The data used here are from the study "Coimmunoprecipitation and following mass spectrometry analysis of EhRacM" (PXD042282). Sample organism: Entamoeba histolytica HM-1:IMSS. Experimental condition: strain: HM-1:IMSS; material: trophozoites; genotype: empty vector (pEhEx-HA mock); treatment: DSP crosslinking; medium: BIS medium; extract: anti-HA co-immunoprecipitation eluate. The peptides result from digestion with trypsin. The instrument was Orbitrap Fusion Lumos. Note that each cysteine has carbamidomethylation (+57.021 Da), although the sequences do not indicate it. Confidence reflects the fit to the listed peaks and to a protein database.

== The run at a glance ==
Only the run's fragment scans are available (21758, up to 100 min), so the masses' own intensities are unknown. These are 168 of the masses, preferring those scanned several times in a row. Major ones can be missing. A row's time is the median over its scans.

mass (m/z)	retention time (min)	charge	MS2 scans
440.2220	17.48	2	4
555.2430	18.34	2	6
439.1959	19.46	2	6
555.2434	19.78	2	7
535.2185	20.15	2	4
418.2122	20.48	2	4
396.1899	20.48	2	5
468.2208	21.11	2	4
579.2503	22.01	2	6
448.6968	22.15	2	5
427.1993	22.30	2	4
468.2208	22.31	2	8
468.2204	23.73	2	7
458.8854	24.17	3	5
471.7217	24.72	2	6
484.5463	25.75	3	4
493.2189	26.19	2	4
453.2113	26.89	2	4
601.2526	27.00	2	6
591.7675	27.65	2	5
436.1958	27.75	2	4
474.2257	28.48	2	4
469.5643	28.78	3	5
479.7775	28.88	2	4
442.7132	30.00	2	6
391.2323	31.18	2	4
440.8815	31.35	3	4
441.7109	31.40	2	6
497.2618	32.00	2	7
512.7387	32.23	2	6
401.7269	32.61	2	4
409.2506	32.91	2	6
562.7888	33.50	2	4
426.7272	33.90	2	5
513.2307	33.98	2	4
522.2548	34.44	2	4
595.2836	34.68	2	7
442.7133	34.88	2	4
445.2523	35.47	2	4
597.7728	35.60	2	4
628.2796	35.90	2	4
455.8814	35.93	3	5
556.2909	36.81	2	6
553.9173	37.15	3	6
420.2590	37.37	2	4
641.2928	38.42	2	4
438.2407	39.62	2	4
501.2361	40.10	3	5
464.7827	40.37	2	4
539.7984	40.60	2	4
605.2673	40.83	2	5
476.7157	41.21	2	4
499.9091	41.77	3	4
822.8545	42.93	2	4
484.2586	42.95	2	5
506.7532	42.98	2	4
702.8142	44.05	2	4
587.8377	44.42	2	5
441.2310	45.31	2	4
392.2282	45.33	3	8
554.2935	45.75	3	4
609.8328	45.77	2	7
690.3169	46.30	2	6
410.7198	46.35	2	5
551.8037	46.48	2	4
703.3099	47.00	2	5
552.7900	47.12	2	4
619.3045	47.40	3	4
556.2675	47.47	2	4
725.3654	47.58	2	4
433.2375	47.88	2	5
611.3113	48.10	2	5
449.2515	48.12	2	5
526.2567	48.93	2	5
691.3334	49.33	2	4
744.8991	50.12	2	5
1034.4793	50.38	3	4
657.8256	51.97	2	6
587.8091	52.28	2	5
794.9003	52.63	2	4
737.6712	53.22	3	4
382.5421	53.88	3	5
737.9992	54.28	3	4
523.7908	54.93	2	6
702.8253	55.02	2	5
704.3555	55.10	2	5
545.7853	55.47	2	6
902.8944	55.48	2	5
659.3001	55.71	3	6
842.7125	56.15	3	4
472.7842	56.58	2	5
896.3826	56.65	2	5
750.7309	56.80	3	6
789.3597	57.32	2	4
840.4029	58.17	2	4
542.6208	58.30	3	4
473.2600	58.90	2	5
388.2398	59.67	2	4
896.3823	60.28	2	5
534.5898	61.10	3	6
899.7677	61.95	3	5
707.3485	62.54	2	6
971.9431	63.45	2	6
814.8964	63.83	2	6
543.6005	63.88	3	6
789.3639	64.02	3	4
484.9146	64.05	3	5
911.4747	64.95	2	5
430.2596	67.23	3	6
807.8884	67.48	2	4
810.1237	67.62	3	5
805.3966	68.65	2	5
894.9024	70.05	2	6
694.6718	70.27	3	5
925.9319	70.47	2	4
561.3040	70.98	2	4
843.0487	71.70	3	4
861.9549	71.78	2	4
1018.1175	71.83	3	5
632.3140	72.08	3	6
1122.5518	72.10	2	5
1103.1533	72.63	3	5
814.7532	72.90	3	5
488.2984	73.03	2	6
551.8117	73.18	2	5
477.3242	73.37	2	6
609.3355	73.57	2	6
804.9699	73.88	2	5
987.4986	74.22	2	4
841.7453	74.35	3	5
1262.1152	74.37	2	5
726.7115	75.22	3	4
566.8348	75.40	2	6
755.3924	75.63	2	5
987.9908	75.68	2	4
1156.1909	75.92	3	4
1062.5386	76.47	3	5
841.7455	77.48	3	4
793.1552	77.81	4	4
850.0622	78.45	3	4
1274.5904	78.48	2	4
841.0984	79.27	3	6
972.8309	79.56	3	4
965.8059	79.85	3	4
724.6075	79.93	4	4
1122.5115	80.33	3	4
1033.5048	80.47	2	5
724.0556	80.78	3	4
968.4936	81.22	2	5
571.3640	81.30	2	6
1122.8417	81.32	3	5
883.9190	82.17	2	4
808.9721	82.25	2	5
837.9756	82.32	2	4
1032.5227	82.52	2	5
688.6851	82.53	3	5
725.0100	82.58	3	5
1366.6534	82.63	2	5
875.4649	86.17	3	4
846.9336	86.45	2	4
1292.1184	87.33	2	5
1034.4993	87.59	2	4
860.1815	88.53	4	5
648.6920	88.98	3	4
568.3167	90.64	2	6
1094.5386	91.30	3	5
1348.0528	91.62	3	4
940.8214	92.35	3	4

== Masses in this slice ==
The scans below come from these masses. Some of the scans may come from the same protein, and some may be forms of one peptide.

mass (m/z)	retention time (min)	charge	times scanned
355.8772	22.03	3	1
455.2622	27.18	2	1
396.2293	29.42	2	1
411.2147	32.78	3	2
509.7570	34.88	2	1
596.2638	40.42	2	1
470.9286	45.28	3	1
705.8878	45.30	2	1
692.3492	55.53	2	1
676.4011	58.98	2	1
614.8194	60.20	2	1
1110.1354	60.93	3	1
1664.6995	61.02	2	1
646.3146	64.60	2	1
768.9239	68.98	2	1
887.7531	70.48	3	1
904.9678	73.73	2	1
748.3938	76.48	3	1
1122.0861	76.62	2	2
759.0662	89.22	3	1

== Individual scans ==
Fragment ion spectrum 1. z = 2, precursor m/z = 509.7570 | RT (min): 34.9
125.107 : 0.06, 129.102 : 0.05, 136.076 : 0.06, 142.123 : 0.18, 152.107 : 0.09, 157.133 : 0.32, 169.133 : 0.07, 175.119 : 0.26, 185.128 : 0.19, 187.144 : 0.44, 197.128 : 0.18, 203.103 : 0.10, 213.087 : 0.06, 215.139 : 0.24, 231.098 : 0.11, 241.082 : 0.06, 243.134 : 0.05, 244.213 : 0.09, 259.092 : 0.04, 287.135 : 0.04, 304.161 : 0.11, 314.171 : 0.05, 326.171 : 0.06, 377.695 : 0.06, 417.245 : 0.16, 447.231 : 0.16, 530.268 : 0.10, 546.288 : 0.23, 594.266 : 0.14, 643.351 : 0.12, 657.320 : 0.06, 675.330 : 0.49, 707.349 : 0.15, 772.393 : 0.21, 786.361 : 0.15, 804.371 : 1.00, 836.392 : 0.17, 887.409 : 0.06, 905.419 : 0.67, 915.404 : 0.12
Fragment ions:
m/z 175.119: y1
m/z 304.161: y2
m/z 417.245: y3
m/z 546.288: y4
m/z 675.330: y5
m/z 804.371: y6
m/z 905.419: y7
m/z 215.139: b2
m/z 287.135: y2-NH3
m/z 657.320: y5-H2O
m/z 786.361: y6-H2O
m/z 887.409: y7-H2O
m/z 197.128: b2-H2O
m/z 326.171: b3-H2O
m/z 187.144: a2
m/z 203.103: int TE-CO
m/z 213.087: int TE-H2O
m/z 231.098: int TE
m/z 241.082: int EE-H2O
m/z 243.134: int EI
m/z 259.092: int EE
Call: LTEEEIER (confidence 99%)

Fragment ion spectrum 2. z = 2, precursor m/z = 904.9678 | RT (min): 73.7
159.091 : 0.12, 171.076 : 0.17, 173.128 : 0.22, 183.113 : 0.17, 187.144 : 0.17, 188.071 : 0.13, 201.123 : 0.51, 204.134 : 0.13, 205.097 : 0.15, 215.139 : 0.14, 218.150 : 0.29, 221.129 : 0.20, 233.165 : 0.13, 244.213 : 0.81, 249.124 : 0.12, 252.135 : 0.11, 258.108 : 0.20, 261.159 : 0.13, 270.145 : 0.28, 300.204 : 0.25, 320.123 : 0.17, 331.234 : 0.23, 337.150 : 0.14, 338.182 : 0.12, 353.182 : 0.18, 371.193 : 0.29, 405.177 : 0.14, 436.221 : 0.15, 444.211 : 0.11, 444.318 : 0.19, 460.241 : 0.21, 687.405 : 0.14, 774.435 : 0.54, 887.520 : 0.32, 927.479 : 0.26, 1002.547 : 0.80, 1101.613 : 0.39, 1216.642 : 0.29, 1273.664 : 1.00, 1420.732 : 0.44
Fragment ions:
m/z 218.150: y2
m/z 331.234: y3
m/z 444.318: y4
m/z 687.405: y6
m/z 774.435: y7
m/z 887.520: y8
m/z 1002.547: y9
m/z 1101.613: y10
m/z 1216.642: y11
m/z 1273.664: y12
m/z 1420.732: y13
m/z 201.123: b2
m/z 183.113: b2-H2O
m/z 270.145: b3-H2O
m/z 371.193: b4-H2O
m/z 173.128: a2
m/z 205.097: int FG
m/z 221.129: int TF-CO
m/z 249.124: int TF
m/z 320.123: int FGD
m/z 444.211: int ISNE
Call: LSSTFGDVDISNELLAK (confidence 99%)

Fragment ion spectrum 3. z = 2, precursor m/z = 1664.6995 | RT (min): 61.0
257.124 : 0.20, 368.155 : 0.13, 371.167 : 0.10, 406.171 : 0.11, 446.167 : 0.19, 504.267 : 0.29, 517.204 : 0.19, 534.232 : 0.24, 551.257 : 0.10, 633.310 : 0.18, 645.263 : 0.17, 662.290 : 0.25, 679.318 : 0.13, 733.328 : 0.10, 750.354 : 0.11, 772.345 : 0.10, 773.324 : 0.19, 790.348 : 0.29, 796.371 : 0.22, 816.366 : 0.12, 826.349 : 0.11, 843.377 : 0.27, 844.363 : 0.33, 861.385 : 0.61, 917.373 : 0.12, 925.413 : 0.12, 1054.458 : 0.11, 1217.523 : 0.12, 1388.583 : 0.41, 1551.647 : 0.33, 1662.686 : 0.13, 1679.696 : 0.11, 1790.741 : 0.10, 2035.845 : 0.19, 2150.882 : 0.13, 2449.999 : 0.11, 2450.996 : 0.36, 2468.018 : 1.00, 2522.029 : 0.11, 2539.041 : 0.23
Fragment ions:
m/z 504.267: y4
m/z 633.310: y5
m/z 796.371: y6
m/z 925.413: y7
m/z 1054.458: y8
m/z 1217.523: y9
m/z 1388.583: y11
m/z 1551.647: y12
m/z 1679.696: y13
m/z 2035.845: y16
m/z 2150.882: y17
m/z 2468.018: y20
m/z 2539.041: y21
m/z 406.171: b5
m/z 534.232: b6
m/z 662.290: b7
m/z 790.348: b8
m/z 861.385: b9
m/z 1662.686: y13-NH3
m/z 1790.741: y14-NH3
m/z 2449.999: y20-H2O
m/z 2450.996: y20-NH3
m/z 2522.029: y21-NH3
m/z 517.204: b6-NH3
m/z 645.263: b7-NH3
m/z 772.345: b8-H2O
m/z 773.324: b8-NH3
m/z 843.377: b9-H2O
m/z 844.363: b9-NH3
m/z 257.124: int QQ
m/z 371.167: int NQQ
Call: YGGGAQQQAPGYDNNQQYGNYEEYEKDEL (confidence 99%)

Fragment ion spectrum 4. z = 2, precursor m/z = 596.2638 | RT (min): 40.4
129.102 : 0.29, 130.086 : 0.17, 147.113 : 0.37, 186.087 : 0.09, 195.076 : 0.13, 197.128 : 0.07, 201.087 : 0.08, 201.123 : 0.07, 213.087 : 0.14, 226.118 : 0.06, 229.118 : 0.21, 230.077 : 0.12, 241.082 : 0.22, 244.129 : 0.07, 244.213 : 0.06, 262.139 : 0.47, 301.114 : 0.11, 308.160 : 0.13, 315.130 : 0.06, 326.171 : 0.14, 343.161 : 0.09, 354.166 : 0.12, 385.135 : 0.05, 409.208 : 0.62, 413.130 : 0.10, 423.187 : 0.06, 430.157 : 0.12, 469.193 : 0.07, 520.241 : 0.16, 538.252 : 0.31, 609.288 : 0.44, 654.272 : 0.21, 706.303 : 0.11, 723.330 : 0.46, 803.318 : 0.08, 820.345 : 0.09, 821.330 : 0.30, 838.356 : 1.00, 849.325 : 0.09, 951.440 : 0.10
Fragment ions:
m/z 147.113: y1
m/z 262.139: y2
m/z 201.087: b2
m/z 129.102: y1-H2O
m/z 130.086: y1-NH3
m/z 244.129: y2-H2O
m/z 423.187: y7-NH3 2+
Call: EAEERAEDDK (confidence 45%)

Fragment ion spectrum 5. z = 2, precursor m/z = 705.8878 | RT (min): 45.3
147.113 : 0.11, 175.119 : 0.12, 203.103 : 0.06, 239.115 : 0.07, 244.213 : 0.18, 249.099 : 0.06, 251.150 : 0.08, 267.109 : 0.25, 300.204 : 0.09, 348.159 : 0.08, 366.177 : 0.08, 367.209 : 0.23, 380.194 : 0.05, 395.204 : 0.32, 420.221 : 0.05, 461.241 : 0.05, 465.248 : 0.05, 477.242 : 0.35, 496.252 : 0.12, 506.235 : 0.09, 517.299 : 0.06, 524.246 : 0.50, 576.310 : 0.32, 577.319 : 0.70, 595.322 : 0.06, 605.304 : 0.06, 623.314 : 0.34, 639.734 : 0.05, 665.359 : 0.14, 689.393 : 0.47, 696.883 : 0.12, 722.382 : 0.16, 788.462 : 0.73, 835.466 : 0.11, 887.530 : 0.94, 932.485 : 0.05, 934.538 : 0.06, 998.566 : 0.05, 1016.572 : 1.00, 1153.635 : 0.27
Fragment ions:
m/z 175.119: y1
m/z 420.221: y4
m/z 477.242: y5
m/z 576.310: y6
m/z 689.393: y7
m/z 788.462: y8
m/z 887.530: y9
m/z 1016.572: y10
m/z 1153.635: y11
m/z 577.319: y11 2+
m/z 395.204: b4
m/z 524.246: b5
m/z 623.314: b6
m/z 722.382: b7
m/z 835.466: b8
m/z 934.538: b9
m/z 998.566: y10-H2O
m/z 506.235: b5-H2O
m/z 605.304: b6-H2O
m/z 367.209: a4
m/z 496.252: a5
m/z 595.322: a6
m/z 696.883: prec-H2O 2+
m/z 239.115: int HE-CO
m/z 249.099: int HE-H2O
m/z 251.150: int IH
m/z 267.109: int HE
m/z 366.177: int HEV
m/z 380.194: int IHE
m/z 465.248: int HEVV
Call: GSIHEVVLVGGSTR (confidence 99%)

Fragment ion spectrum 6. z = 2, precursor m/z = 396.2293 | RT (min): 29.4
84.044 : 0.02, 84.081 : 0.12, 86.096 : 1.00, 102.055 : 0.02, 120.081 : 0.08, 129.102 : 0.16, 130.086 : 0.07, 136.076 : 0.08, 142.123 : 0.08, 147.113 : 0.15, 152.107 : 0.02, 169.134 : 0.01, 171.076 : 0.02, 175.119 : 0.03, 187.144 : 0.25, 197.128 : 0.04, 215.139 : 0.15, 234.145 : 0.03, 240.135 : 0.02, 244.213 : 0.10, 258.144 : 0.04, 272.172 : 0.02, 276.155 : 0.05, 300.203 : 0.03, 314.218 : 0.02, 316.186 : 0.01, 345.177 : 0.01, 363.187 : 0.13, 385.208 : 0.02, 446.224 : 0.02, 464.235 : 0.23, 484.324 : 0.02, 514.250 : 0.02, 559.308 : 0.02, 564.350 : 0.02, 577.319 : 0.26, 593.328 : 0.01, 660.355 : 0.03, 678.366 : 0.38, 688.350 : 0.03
Fragment ions:
m/z 147.113: y1
m/z 276.155: y2
m/z 363.187: y3
m/z 464.235: y4
m/z 577.319: y5
m/z 678.366: y6
m/z 215.139: b2
m/z 129.102: y1-H2O
m/z 130.086: y1-NH3
m/z 258.144: y2-H2O
m/z 345.177: y3-H2O
m/z 446.224: y4-H2O
m/z 559.308: y5-H2O
m/z 660.355: y6-H2O
m/z 197.128: b2-H2O
m/z 187.144: a2
m/z 316.186: int TIT
m/z 84.044: immonium E-H2O
m/z 84.081: immonium K-NH3
m/z 86.096: immonium L/I
m/z 102.055: immonium E
Call: ITITSEK (confidence 80%); else LTLTSEK (confidence 15%)

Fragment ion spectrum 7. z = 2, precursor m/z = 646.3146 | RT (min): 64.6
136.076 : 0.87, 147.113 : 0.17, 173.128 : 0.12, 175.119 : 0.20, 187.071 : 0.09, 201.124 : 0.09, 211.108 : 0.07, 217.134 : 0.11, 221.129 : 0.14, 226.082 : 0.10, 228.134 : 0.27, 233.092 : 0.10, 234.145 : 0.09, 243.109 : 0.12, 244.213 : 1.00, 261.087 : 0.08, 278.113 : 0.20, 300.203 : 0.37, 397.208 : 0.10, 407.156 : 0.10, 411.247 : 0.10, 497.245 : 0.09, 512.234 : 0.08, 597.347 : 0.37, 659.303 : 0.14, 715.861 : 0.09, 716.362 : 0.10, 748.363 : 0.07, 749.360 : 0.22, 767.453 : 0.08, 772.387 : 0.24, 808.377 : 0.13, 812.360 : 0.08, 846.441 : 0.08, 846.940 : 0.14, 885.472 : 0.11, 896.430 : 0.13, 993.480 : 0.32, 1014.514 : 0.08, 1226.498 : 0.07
Fragment ions:
m/z 147.113: y1
m/z 234.145: y2
m/z 397.208: y3
m/z 512.234: y4
m/z 659.303: y5
m/z 772.387: y6
m/z 885.472: y7
m/z 1014.514: y8
m/z 278.113: b2
m/z 407.156: b3
m/z 261.087: b2-NH3
m/z 136.076: immonium Y
Call: YNEILFDYSK (confidence 99%)

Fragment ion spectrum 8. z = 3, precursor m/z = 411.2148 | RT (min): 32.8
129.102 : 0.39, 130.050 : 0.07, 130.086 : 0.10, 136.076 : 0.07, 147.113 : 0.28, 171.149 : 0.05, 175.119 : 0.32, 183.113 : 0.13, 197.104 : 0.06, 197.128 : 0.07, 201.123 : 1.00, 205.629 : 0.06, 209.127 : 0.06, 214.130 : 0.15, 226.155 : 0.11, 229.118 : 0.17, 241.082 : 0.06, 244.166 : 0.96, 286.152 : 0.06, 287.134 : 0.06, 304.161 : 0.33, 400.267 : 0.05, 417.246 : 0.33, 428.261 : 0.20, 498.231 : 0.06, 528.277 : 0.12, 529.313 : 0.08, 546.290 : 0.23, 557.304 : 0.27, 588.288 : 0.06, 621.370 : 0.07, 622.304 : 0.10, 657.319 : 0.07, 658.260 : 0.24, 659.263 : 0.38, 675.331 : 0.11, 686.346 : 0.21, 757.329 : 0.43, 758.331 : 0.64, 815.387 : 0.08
Relative to scan 1, the neutral mass is about 213.12 Da heavier. The peaks in common include scan 1's y1, y2, y3, y4 and y5. Shifted by that mass: that scan's b2 to 428.261 (b4 here).
Fragment ions:
m/z 175.119: y1
m/z 304.161: y2
m/z 417.246: y3
m/z 209.127: y3 2+
m/z 546.290: y4
m/z 675.331: y5
m/z 214.130: b2
m/z 428.261: b4
m/z 557.304: b5
m/z 686.346: b6
m/z 815.387: b7
m/z 286.152: y2-H2O
m/z 287.134: y2-NH3
m/z 528.277: y4-H2O
m/z 657.319: y5-H2O
m/z 197.104: b2-NH3
m/z 205.629: b4-H2O 2+
m/z 400.267: a4
m/z 529.313: a5
Call: GRLTEEEIER (confidence 99%)

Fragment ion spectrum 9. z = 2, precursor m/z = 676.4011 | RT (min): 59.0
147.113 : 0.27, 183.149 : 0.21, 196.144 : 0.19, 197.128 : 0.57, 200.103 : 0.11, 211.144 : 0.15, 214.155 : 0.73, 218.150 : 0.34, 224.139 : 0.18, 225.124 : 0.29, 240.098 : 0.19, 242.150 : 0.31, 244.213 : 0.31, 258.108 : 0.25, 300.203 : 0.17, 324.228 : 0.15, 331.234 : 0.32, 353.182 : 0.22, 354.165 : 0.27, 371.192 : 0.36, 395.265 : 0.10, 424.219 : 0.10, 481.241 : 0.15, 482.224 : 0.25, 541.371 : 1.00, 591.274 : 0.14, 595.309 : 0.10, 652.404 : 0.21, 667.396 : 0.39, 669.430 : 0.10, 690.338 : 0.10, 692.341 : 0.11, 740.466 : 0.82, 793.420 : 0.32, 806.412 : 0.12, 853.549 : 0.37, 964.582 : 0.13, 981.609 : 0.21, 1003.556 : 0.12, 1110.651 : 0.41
Fragment ions:
m/z 147.113: y1
m/z 218.150: y2
m/z 331.234: y3
m/z 541.371: y5
m/z 669.430: y6
m/z 740.466: y7
m/z 853.549: y8
m/z 981.609: y9
m/z 1110.651: y10
m/z 242.150: b2
m/z 371.192: b3
m/z 652.404: y6-NH3
m/z 964.582: y9-NH3
m/z 224.139: b2-H2O
m/z 225.124: b2-NH3
m/z 353.182: b3-H2O
m/z 354.165: b3-NH3
m/z 481.241: b4-H2O
m/z 482.224: b4-NH3
m/z 595.309: b5-NH3
m/z 793.420: b7-H2O
m/z 1003.556: b9-H2O
m/z 214.155: a2
m/z 667.396: prec-H2O 2+
m/z 183.149: int PI-CO
m/z 200.103: int AQ
m/z 211.144: int PI
m/z 240.098: int EQ-H2O
m/z 258.108: int EQ
m/z 324.228: int PIL
m/z 395.265: int PILA
Call: QLEQIAQPILAK (confidence 99%)

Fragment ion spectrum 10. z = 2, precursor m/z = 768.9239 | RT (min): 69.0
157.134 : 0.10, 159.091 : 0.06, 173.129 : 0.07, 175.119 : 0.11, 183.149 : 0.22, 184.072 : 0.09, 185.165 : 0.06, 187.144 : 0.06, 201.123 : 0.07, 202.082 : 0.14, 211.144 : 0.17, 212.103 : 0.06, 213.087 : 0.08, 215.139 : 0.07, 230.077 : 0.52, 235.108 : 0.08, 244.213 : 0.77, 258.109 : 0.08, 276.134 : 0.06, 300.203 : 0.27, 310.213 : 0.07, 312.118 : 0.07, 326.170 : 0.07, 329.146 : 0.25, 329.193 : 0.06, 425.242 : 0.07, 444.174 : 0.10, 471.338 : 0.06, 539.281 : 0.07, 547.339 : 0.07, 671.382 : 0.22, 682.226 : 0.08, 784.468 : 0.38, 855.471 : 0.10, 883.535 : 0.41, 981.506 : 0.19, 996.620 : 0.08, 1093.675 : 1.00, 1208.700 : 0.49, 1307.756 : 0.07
Fragment ions:
m/z 175.119: y1
m/z 329.193: y3
m/z 671.382: y6
m/z 784.468: y7
m/z 883.535: y8
m/z 996.620: y9
m/z 1093.675: y10
m/z 547.339: y10 2+
m/z 1208.700: y11
m/z 230.077: b2
m/z 329.146: b3
m/z 444.174: b4
m/z 312.118: b3-NH3
m/z 202.082: a2
m/z 183.149: int PI-CO
m/z 187.144: int IT-CO
m/z 211.144: int PI
m/z 213.087: int DP
m/z 215.139: int IT
m/z 310.213: int PIV
m/z 326.170: int DPI
m/z 425.242: int VDPI
Call: NDVDPIVITQLGPR (confidence 99%)

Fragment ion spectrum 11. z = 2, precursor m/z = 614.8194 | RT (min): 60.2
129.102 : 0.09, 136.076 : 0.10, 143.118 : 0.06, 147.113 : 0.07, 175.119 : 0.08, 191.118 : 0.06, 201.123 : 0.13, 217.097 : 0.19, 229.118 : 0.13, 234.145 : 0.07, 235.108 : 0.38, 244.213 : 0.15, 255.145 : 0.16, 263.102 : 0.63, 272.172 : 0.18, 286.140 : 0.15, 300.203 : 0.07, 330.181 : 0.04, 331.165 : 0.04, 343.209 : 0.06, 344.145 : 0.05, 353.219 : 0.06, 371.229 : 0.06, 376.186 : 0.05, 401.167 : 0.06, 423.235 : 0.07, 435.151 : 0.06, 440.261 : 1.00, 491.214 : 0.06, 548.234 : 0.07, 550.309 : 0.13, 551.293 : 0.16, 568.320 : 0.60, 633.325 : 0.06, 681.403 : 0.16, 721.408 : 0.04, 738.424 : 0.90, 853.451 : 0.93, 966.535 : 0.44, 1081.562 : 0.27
Fragment ions:
m/z 175.119: y1
m/z 272.172: y2
m/z 343.209: y3
m/z 440.261: y4
m/z 568.320: y5
m/z 681.403: y6
m/z 738.424: y7
m/z 853.451: y8
m/z 966.535: y9
m/z 1081.562: y10
m/z 263.102: b2
m/z 376.186: b3
m/z 491.214: b4
m/z 548.234: b5
m/z 255.145: y2-NH3
m/z 423.235: y4-NH3
m/z 551.293: y5-NH3
m/z 235.108: a2
m/z 201.123: int DL-CO
m/z 229.118: int DL
m/z 286.140: int LDG
m/z 344.145: int DLD
m/z 401.167: int DLDG
Call: FDLDGIQPAPR (confidence 99%)

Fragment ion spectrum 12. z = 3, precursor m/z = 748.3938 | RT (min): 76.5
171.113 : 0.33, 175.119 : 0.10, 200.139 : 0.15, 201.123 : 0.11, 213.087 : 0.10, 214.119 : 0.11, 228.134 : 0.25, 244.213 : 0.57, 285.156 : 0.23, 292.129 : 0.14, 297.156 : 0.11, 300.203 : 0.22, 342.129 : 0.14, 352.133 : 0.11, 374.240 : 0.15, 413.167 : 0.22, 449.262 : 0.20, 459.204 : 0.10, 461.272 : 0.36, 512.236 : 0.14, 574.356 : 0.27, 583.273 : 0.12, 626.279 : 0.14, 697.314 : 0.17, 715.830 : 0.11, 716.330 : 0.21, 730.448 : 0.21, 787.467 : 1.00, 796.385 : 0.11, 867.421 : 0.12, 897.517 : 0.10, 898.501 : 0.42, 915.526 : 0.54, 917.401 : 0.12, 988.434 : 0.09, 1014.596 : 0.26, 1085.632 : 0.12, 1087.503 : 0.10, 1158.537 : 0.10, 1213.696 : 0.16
Fragment ions:
m/z 374.240: y3
m/z 461.272: y4
m/z 574.356: y5
m/z 730.448: y7
m/z 787.467: y8
m/z 915.526: y9
m/z 1014.596: y10
m/z 1085.632: y11
m/z 1213.696: y13
m/z 171.113: b2
m/z 285.156: b3
m/z 626.279: b6
m/z 697.314: b7
m/z 796.385: b8
m/z 867.421: b9
m/z 1087.503: b11
m/z 1158.537: b12
m/z 897.517: y9-H2O
m/z 898.501: y9-NH3
m/z 449.262: y9-H2O 2+
m/z 200.139: int IN-CO
m/z 201.123: int LS
m/z 213.087: int PD
m/z 214.119: int GGV
m/z 228.134: int IN
m/z 292.129: int AYG
m/z 342.129: int PDE
m/z 413.167: int PDEA
m/z 512.236: int PDEAV
m/z 583.273: int PDEAVA
Call: GINPDEAVAYGAAVQGGVLSNIK (confidence 99%)

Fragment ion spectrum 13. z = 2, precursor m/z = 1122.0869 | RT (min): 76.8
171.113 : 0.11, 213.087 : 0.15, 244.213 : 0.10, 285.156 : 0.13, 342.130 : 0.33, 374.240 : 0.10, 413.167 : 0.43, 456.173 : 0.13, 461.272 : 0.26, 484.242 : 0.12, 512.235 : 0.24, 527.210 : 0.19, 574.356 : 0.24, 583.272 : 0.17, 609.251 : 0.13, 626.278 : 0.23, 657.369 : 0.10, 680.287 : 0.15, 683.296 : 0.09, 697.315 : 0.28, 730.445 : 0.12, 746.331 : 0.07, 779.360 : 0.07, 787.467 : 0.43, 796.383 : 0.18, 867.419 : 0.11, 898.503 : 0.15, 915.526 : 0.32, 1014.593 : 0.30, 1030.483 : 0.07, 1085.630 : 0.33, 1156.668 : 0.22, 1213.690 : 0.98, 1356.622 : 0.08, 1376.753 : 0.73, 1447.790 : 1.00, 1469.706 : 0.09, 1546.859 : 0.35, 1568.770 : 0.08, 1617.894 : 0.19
Same neutral mass as scan 12, at another charge and at about the same time. Shared peaks include that scan's y4, y5, y7, y8, y9, y10, y11 and y13.
Fragment ions:
m/z 374.240: y3
m/z 461.272: y4
m/z 574.356: y5
m/z 730.445: y7
m/z 787.467: y8
m/z 915.526: y9
m/z 1014.593: y10
m/z 1085.630: y11
m/z 1156.668: y12
m/z 1213.690: y13
m/z 1376.753: y14
m/z 1447.790: y15
m/z 1546.859: y16
m/z 1617.894: y17
m/z 171.113: b2
m/z 285.156: b3
m/z 626.278: b6
m/z 697.315: b7
m/z 796.383: b8
m/z 867.419: b9
m/z 1030.483: b10
m/z 898.503: y9-NH3
m/z 609.251: b6-NH3
m/z 680.287: b7-NH3
m/z 779.360: b8-NH3
m/z 213.087: int PD
m/z 342.130: int PDE
m/z 413.167: int PDEA
m/z 456.173: int NPDE
m/z 512.235: int PDEAV
m/z 583.272: int PDEAVA
Call: GINPDEAVAYGAAVQGGVLSNIK (confidence 99%)

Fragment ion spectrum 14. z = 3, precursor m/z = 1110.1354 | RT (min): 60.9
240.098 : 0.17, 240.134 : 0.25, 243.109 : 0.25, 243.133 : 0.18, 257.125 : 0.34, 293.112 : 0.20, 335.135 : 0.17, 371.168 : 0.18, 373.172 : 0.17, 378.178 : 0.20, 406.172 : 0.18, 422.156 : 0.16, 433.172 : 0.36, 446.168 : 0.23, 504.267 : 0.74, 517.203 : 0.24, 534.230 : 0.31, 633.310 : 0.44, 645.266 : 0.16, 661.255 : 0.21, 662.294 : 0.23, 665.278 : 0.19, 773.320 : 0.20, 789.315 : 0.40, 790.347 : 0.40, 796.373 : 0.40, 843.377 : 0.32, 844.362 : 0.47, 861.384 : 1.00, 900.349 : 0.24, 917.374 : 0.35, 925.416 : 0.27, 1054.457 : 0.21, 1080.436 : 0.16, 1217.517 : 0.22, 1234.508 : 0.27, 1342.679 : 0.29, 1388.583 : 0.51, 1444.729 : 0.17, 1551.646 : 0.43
The same neutral mass as scan 3, in a different charge state and at about the same time. Recurring here: that scan's y4, y5, y6, y7, y8, y9, y11 and y12.
Fragment ions:
m/z 504.267: y4
m/z 633.310: y5
m/z 796.373: y6
m/z 925.416: y7
m/z 1054.457: y8
m/z 1217.517: y9
m/z 1388.583: y11
m/z 1551.646: y12
m/z 1234.508: y20 2+
m/z 335.135: b4
m/z 406.172: b5
m/z 534.230: b6
m/z 662.294: b7
m/z 790.347: b8
m/z 861.384: b9
m/z 243.133: y2-H2O
m/z 517.203: b6-NH3
m/z 645.266: b7-NH3
m/z 773.320: b8-NH3
m/z 843.377: b9-H2O
m/z 844.362: b9-NH3
m/z 378.178: a5
m/z 243.109: int NQ
m/z 257.125: int QQ
m/z 293.112: int YE
m/z 371.168: int NQQ
m/z 373.172: int EKD
m/z 422.156: int YEE
m/z 433.172: int PGYD
m/z 661.255: int PGYDNN
Call: YGGGAQQQAPGYDNNQQYGNYEEYEKDEL (confidence 99%)

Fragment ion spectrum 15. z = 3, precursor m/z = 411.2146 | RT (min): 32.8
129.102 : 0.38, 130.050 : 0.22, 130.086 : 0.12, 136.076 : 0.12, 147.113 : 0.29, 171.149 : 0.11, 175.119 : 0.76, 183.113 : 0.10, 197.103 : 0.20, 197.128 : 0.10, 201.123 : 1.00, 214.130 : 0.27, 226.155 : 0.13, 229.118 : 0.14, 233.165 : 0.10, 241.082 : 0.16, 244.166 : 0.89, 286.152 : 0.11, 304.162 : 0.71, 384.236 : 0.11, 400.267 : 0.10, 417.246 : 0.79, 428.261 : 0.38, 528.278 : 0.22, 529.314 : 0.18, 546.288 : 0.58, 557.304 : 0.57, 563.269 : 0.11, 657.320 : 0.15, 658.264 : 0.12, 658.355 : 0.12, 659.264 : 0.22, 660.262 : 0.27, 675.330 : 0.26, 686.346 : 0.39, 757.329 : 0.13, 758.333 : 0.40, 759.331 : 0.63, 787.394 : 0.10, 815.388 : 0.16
The same precursor as scan 8 and at about the same time. Shared peaks include that scan's b5, b6, b7, y1, y2, y3, y4 and y5.
Fragment ions:
m/z 175.119: y1
m/z 304.162: y2
m/z 417.246: y3
m/z 546.288: y4
m/z 675.330: y5
m/z 214.130: b2
m/z 428.261: b4
m/z 557.304: b5
m/z 686.346: b6
m/z 815.388: b7
m/z 286.152: y2-H2O
m/z 528.278: y4-H2O
m/z 657.320: y5-H2O
m/z 197.103: b2-NH3
m/z 400.267: a4
m/z 658.355: a6
m/z 787.394: a7
Call: GRLTEEEIER (confidence 99%)

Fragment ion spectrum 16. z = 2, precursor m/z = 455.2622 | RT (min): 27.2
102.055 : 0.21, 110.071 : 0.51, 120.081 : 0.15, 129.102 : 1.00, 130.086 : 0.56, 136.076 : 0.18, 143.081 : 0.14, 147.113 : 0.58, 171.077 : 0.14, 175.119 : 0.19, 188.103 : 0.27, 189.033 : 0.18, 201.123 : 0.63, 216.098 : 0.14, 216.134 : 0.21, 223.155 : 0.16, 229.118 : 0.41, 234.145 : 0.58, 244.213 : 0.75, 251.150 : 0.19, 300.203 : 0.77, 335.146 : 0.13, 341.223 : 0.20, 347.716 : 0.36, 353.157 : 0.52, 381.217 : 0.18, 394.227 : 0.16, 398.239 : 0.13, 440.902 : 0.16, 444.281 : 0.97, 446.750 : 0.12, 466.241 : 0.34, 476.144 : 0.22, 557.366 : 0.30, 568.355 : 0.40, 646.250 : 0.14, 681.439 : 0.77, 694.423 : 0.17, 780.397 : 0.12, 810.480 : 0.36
Fragment ions:
m/z 147.113: y1
m/z 234.145: y2
m/z 444.281: y4
m/z 557.366: y5
m/z 694.423: y6
m/z 347.716: y6 2+
m/z 398.239: y7 2+
m/z 216.098: b2
m/z 353.157: b3
m/z 466.241: b4
m/z 129.102: y1-H2O
m/z 130.086: y1-NH3
m/z 216.134: y2-H2O
m/z 335.146: b3-H2O
m/z 188.103: a2
m/z 446.750: prec-NH3 2+
m/z 201.123: int IS
m/z 223.155: int HI-CO
m/z 251.150: int HI
m/z 110.071: immonium H
Call: NTHIPISK (confidence 99%)

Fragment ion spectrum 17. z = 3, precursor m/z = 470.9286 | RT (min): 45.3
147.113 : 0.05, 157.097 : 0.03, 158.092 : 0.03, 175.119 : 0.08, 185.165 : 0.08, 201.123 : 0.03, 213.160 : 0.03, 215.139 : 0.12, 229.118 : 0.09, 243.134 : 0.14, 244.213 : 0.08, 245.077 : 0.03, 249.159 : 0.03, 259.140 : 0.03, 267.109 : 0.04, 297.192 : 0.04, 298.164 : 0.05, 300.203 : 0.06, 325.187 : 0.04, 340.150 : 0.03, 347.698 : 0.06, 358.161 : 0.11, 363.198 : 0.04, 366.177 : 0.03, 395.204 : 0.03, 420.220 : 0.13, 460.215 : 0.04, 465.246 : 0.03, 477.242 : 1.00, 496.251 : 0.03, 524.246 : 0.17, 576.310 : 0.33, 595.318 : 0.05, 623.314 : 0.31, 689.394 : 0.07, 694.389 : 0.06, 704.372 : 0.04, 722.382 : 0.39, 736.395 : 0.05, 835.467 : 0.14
The same neutral mass as scan 5, in a different charge state and at about the same time. Shared peaks include scan 5's b6, b7, b8, y1, y4, y5, y6 and y7.
Fragment ions:
m/z 175.119: y1
m/z 363.198: y3
m/z 420.220: y4
m/z 477.242: y5
m/z 576.310: y6
m/z 689.394: y7
m/z 395.204: b4
m/z 524.246: b5
m/z 623.314: b6
m/z 722.382: b7
m/z 835.467: b8
m/z 158.092: y1-NH3
m/z 259.140: y2-NH3
m/z 460.215: y5-NH3
m/z 704.372: b7-H2O
m/z 496.251: a5
m/z 595.318: a6
m/z 694.389: a7
m/z 157.097: int VG
m/z 185.165: int VL-CO
m/z 201.123: int SI
m/z 213.160: int VL
m/z 229.118: int EV
m/z 267.109: int HE
m/z 366.177: int HEV
m/z 465.246: int HEVV
Call: GSIHEVVLVGGSTR (confidence 99%)

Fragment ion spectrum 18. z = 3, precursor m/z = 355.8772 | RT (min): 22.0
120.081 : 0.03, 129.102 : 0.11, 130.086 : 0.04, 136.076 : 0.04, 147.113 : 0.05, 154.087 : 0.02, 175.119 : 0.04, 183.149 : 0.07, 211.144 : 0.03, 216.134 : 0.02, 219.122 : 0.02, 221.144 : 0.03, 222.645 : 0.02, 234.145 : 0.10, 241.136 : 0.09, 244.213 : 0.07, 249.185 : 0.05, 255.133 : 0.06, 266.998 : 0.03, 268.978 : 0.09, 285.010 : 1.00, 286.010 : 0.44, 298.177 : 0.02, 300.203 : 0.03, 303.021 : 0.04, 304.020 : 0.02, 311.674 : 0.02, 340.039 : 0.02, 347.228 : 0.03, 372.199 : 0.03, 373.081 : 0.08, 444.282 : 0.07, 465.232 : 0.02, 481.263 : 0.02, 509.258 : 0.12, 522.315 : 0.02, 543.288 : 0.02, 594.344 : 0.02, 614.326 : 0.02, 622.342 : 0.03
Relative to scan 16, this peptide measures about 156.10 Da heavier. The peaks in common include that scan's y1, y2 and y4. Moved by the same mass: that scan's b2 to 372.199 (b3 here), b3 to 509.258 (b4 here), b4 to 622.342 (b5 here).
Fragment ions:
m/z 147.113: y1
m/z 234.145: y2
m/z 347.228: y3
m/z 444.282: y4
m/z 222.645: y4 2+
m/z 372.199: b3
m/z 509.258: b4
m/z 255.133: b4 2+
m/z 622.342: b5
m/z 311.674: b5 2+
m/z 129.102: y1-H2O
m/z 130.086: y1-NH3
m/z 216.134: y2-H2O
m/z 481.263: a4
m/z 594.344: a5
Call: RNTHIPISK (confidence 99%)

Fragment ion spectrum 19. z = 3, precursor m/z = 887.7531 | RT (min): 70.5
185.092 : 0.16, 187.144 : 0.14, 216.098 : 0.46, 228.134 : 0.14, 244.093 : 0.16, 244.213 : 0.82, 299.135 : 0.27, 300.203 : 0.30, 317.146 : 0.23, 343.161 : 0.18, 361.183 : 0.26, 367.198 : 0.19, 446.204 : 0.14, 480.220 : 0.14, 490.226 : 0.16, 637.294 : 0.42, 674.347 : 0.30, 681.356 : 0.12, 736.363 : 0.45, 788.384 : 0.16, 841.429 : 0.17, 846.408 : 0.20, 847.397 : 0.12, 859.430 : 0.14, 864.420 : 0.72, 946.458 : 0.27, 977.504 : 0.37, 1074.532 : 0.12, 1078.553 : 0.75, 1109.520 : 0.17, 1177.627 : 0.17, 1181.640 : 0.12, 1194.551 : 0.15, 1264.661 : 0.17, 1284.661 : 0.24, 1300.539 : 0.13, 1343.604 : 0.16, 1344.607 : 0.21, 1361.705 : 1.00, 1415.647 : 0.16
Fragment ions:
m/z 361.183: y3
m/z 490.226: y4
m/z 637.294: y5
m/z 736.363: y6
m/z 864.420: y7
m/z 977.504: y8
m/z 1078.553: y9
m/z 1177.627: y10
m/z 1264.661: y11
m/z 1361.705: y12
m/z 681.356: y12 2+
m/z 216.098: b2
m/z 317.146: b3
m/z 1300.539: b11
m/z 846.408: y7-H2O
m/z 847.397: y7-NH3
m/z 299.135: b3-H2O
m/z 446.204: b4-H2O
m/z 185.092: int PS
m/z 228.134: int QV
m/z 244.093: int QD
Call: SQTFSTYQDNQPSVTIQVFEGER (confidence 99%)

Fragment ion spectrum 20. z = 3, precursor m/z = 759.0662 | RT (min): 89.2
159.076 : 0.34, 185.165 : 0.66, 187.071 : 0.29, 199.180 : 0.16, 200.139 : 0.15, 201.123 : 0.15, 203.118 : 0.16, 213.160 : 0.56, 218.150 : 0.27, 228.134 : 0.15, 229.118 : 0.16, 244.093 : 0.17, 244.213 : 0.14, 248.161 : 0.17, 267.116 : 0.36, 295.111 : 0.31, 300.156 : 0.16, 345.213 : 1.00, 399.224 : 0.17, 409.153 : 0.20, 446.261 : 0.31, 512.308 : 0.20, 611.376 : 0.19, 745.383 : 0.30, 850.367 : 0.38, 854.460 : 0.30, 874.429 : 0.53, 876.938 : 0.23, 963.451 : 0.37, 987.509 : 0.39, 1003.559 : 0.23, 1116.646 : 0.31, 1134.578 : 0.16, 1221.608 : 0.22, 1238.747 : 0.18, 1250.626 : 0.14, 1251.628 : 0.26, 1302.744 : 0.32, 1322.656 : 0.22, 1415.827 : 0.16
Fragment ions:
m/z 248.161: y2
m/z 345.213: y3
m/z 446.261: y4
m/z 745.383: y7
m/z 874.429: y8
m/z 987.509: y9
m/z 1134.578: y10
m/z 1221.608: y11
m/z 1322.656: y12
m/z 213.160: b2
m/z 512.308: b5
m/z 611.376: b6
m/z 854.460: b8
m/z 185.165: a2
m/z 200.139: int VQ-CO
m/z 201.123: int VT
m/z 228.134: int VQ
m/z 229.118: int LD
m/z 244.093: int QD
m/z 300.156: int LDA
m/z 399.224: int LDAV
Call: VLLDAVQDVTSFLENNATPTK (confidence 99%)
Further peaks fit a co-eluting peptide: DATPAHEQIVSGEATLLSVLETLRPLM(ox)K, 4+, precursor 759.66. Ions: b2 187.071, b8 850.367, b9 963.451, y8 1003.559, y9 1116.646, y11 1302.744, y12 1415.827

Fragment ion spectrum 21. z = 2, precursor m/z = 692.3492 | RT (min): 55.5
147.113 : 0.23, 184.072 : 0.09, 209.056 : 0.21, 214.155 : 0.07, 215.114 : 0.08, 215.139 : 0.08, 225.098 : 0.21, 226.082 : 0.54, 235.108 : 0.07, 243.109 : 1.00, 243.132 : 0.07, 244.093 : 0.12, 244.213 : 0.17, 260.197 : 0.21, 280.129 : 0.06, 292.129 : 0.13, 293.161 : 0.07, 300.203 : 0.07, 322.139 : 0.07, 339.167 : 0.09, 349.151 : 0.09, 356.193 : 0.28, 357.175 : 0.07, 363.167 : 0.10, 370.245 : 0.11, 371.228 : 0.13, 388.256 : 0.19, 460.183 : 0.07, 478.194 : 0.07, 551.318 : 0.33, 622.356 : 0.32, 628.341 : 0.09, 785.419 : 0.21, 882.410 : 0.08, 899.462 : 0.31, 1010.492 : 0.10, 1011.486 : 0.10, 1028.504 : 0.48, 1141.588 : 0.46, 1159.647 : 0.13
Fragment ions:
m/z 147.113: y1
m/z 260.197: y2
m/z 388.256: y3
m/z 551.318: y4
m/z 622.356: y5
m/z 785.419: y6
m/z 899.462: y7
m/z 1028.504: y8
m/z 1141.588: y9
m/z 243.109: b2
m/z 356.193: b3
m/z 370.245: y3-H2O
m/z 371.228: y3-NH3
m/z 1010.492: y8-H2O
m/z 1011.486: y8-NH3
m/z 225.098: b2-H2O
m/z 226.082: b2-NH3
m/z 339.167: b3-NH3
m/z 215.114: a2
m/z 215.139: int LE-CO
m/z 235.108: int YA
m/z 243.132: int LE
m/z 244.093: int EN
m/z 292.129: int YQ
m/z 349.151: int NYA
m/z 357.175: int LEN
m/z 363.167: int AYQ
m/z 478.194: int ENYA
Call: NQLENYAYQIK (confidence 99%)

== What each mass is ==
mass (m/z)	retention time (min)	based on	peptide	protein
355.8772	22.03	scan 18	RNTHIPISK	Endoplasmic reticulum chaperone BIP (C4M770)
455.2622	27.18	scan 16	NTHIPISK	Endoplasmic reticulum chaperone BIP (C4M770)
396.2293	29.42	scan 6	ITITSEK (I or L uncertain)	Endoplasmic reticulum chaperone BIP (C4M770)
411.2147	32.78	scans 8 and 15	GRLTEEEIER	Endoplasmic reticulum chaperone BIP (C4M770)
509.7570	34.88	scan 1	LTEEEIER	Endoplasmic reticulum chaperone BIP (C4M770)
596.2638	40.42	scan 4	EAEERAEDDK (only a guess)	Endoplasmic reticulum chaperone BIP (C4M770), if the peptide is right
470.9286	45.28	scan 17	GSIHEVVLVGGSTR	Endoplasmic reticulum chaperone BIP (C4M770)
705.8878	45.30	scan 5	GSIHEVVLVGGSTR	Endoplasmic reticulum chaperone BIP (C4M770)
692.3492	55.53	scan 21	NQLENYAYQIK	Endoplasmic reticulum chaperone BIP (C4M770)
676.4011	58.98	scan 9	QLEQIAQPILAK	Endoplasmic reticulum chaperone BIP (C4M770)
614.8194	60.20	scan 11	FDLDGIQPAPR	Endoplasmic reticulum chaperone BIP (C4M770)
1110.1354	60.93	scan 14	YGGGAQQQAPGYDNNQQYGNYEEYEKDEL	Endoplasmic reticulum chaperone BIP (C4M770)
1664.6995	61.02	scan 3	YGGGAQQQAPGYDNNQQYGNYEEYEKDEL	Endoplasmic reticulum chaperone BIP (C4M770)
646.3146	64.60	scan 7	YNEILFDYSK	MIF4G domain-containing protein (C4M807)
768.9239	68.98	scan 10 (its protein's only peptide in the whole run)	NDVDPIVITQLGPR	DNA-directed RNA polymerase II subunit, putative (C4M554) (rests on one peptide)
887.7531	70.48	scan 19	SQTFSTYQDNQPSVTIQVFEGER	Endoplasmic reticulum chaperone BIP (C4M770)
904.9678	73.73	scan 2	LSSTFGDVDISNELLAK	MIF4G domain-containing protein (C4M807)
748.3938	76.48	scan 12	GINPDEAVAYGAAVQGGVLSNIK	Endoplasmic reticulum chaperone BIP (C4M770)
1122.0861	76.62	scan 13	GINPDEAVAYGAAVQGGVLSNIK	Endoplasmic reticulum chaperone BIP (C4M770)
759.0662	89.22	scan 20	VLLDAVQDVTSFLENNATPTK	Endoplasmic reticulum chaperone BIP (C4M770)

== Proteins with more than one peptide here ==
- Scans 1, 3, 5, 6, 8, 9, 11, 12, 13, 14, 15, 16, 17, 18, 19, 20 and 21: 13 peptides of Endoplasmic reticulum chaperone BIP (EHI_199590, C4M770). These scans cover residues 353-366, 386-408, 438-469, 481-491, 523-539, 562-572, 592-612 and 621-661 of its 661 residues. Scan 4 may belong here too.
- Scans 2 and 7: 2 peptides of MIF4G domain-containing protein (EHI_143610, C4M807). These scans cover residues 246-255 and 497-513 of its 654 residues.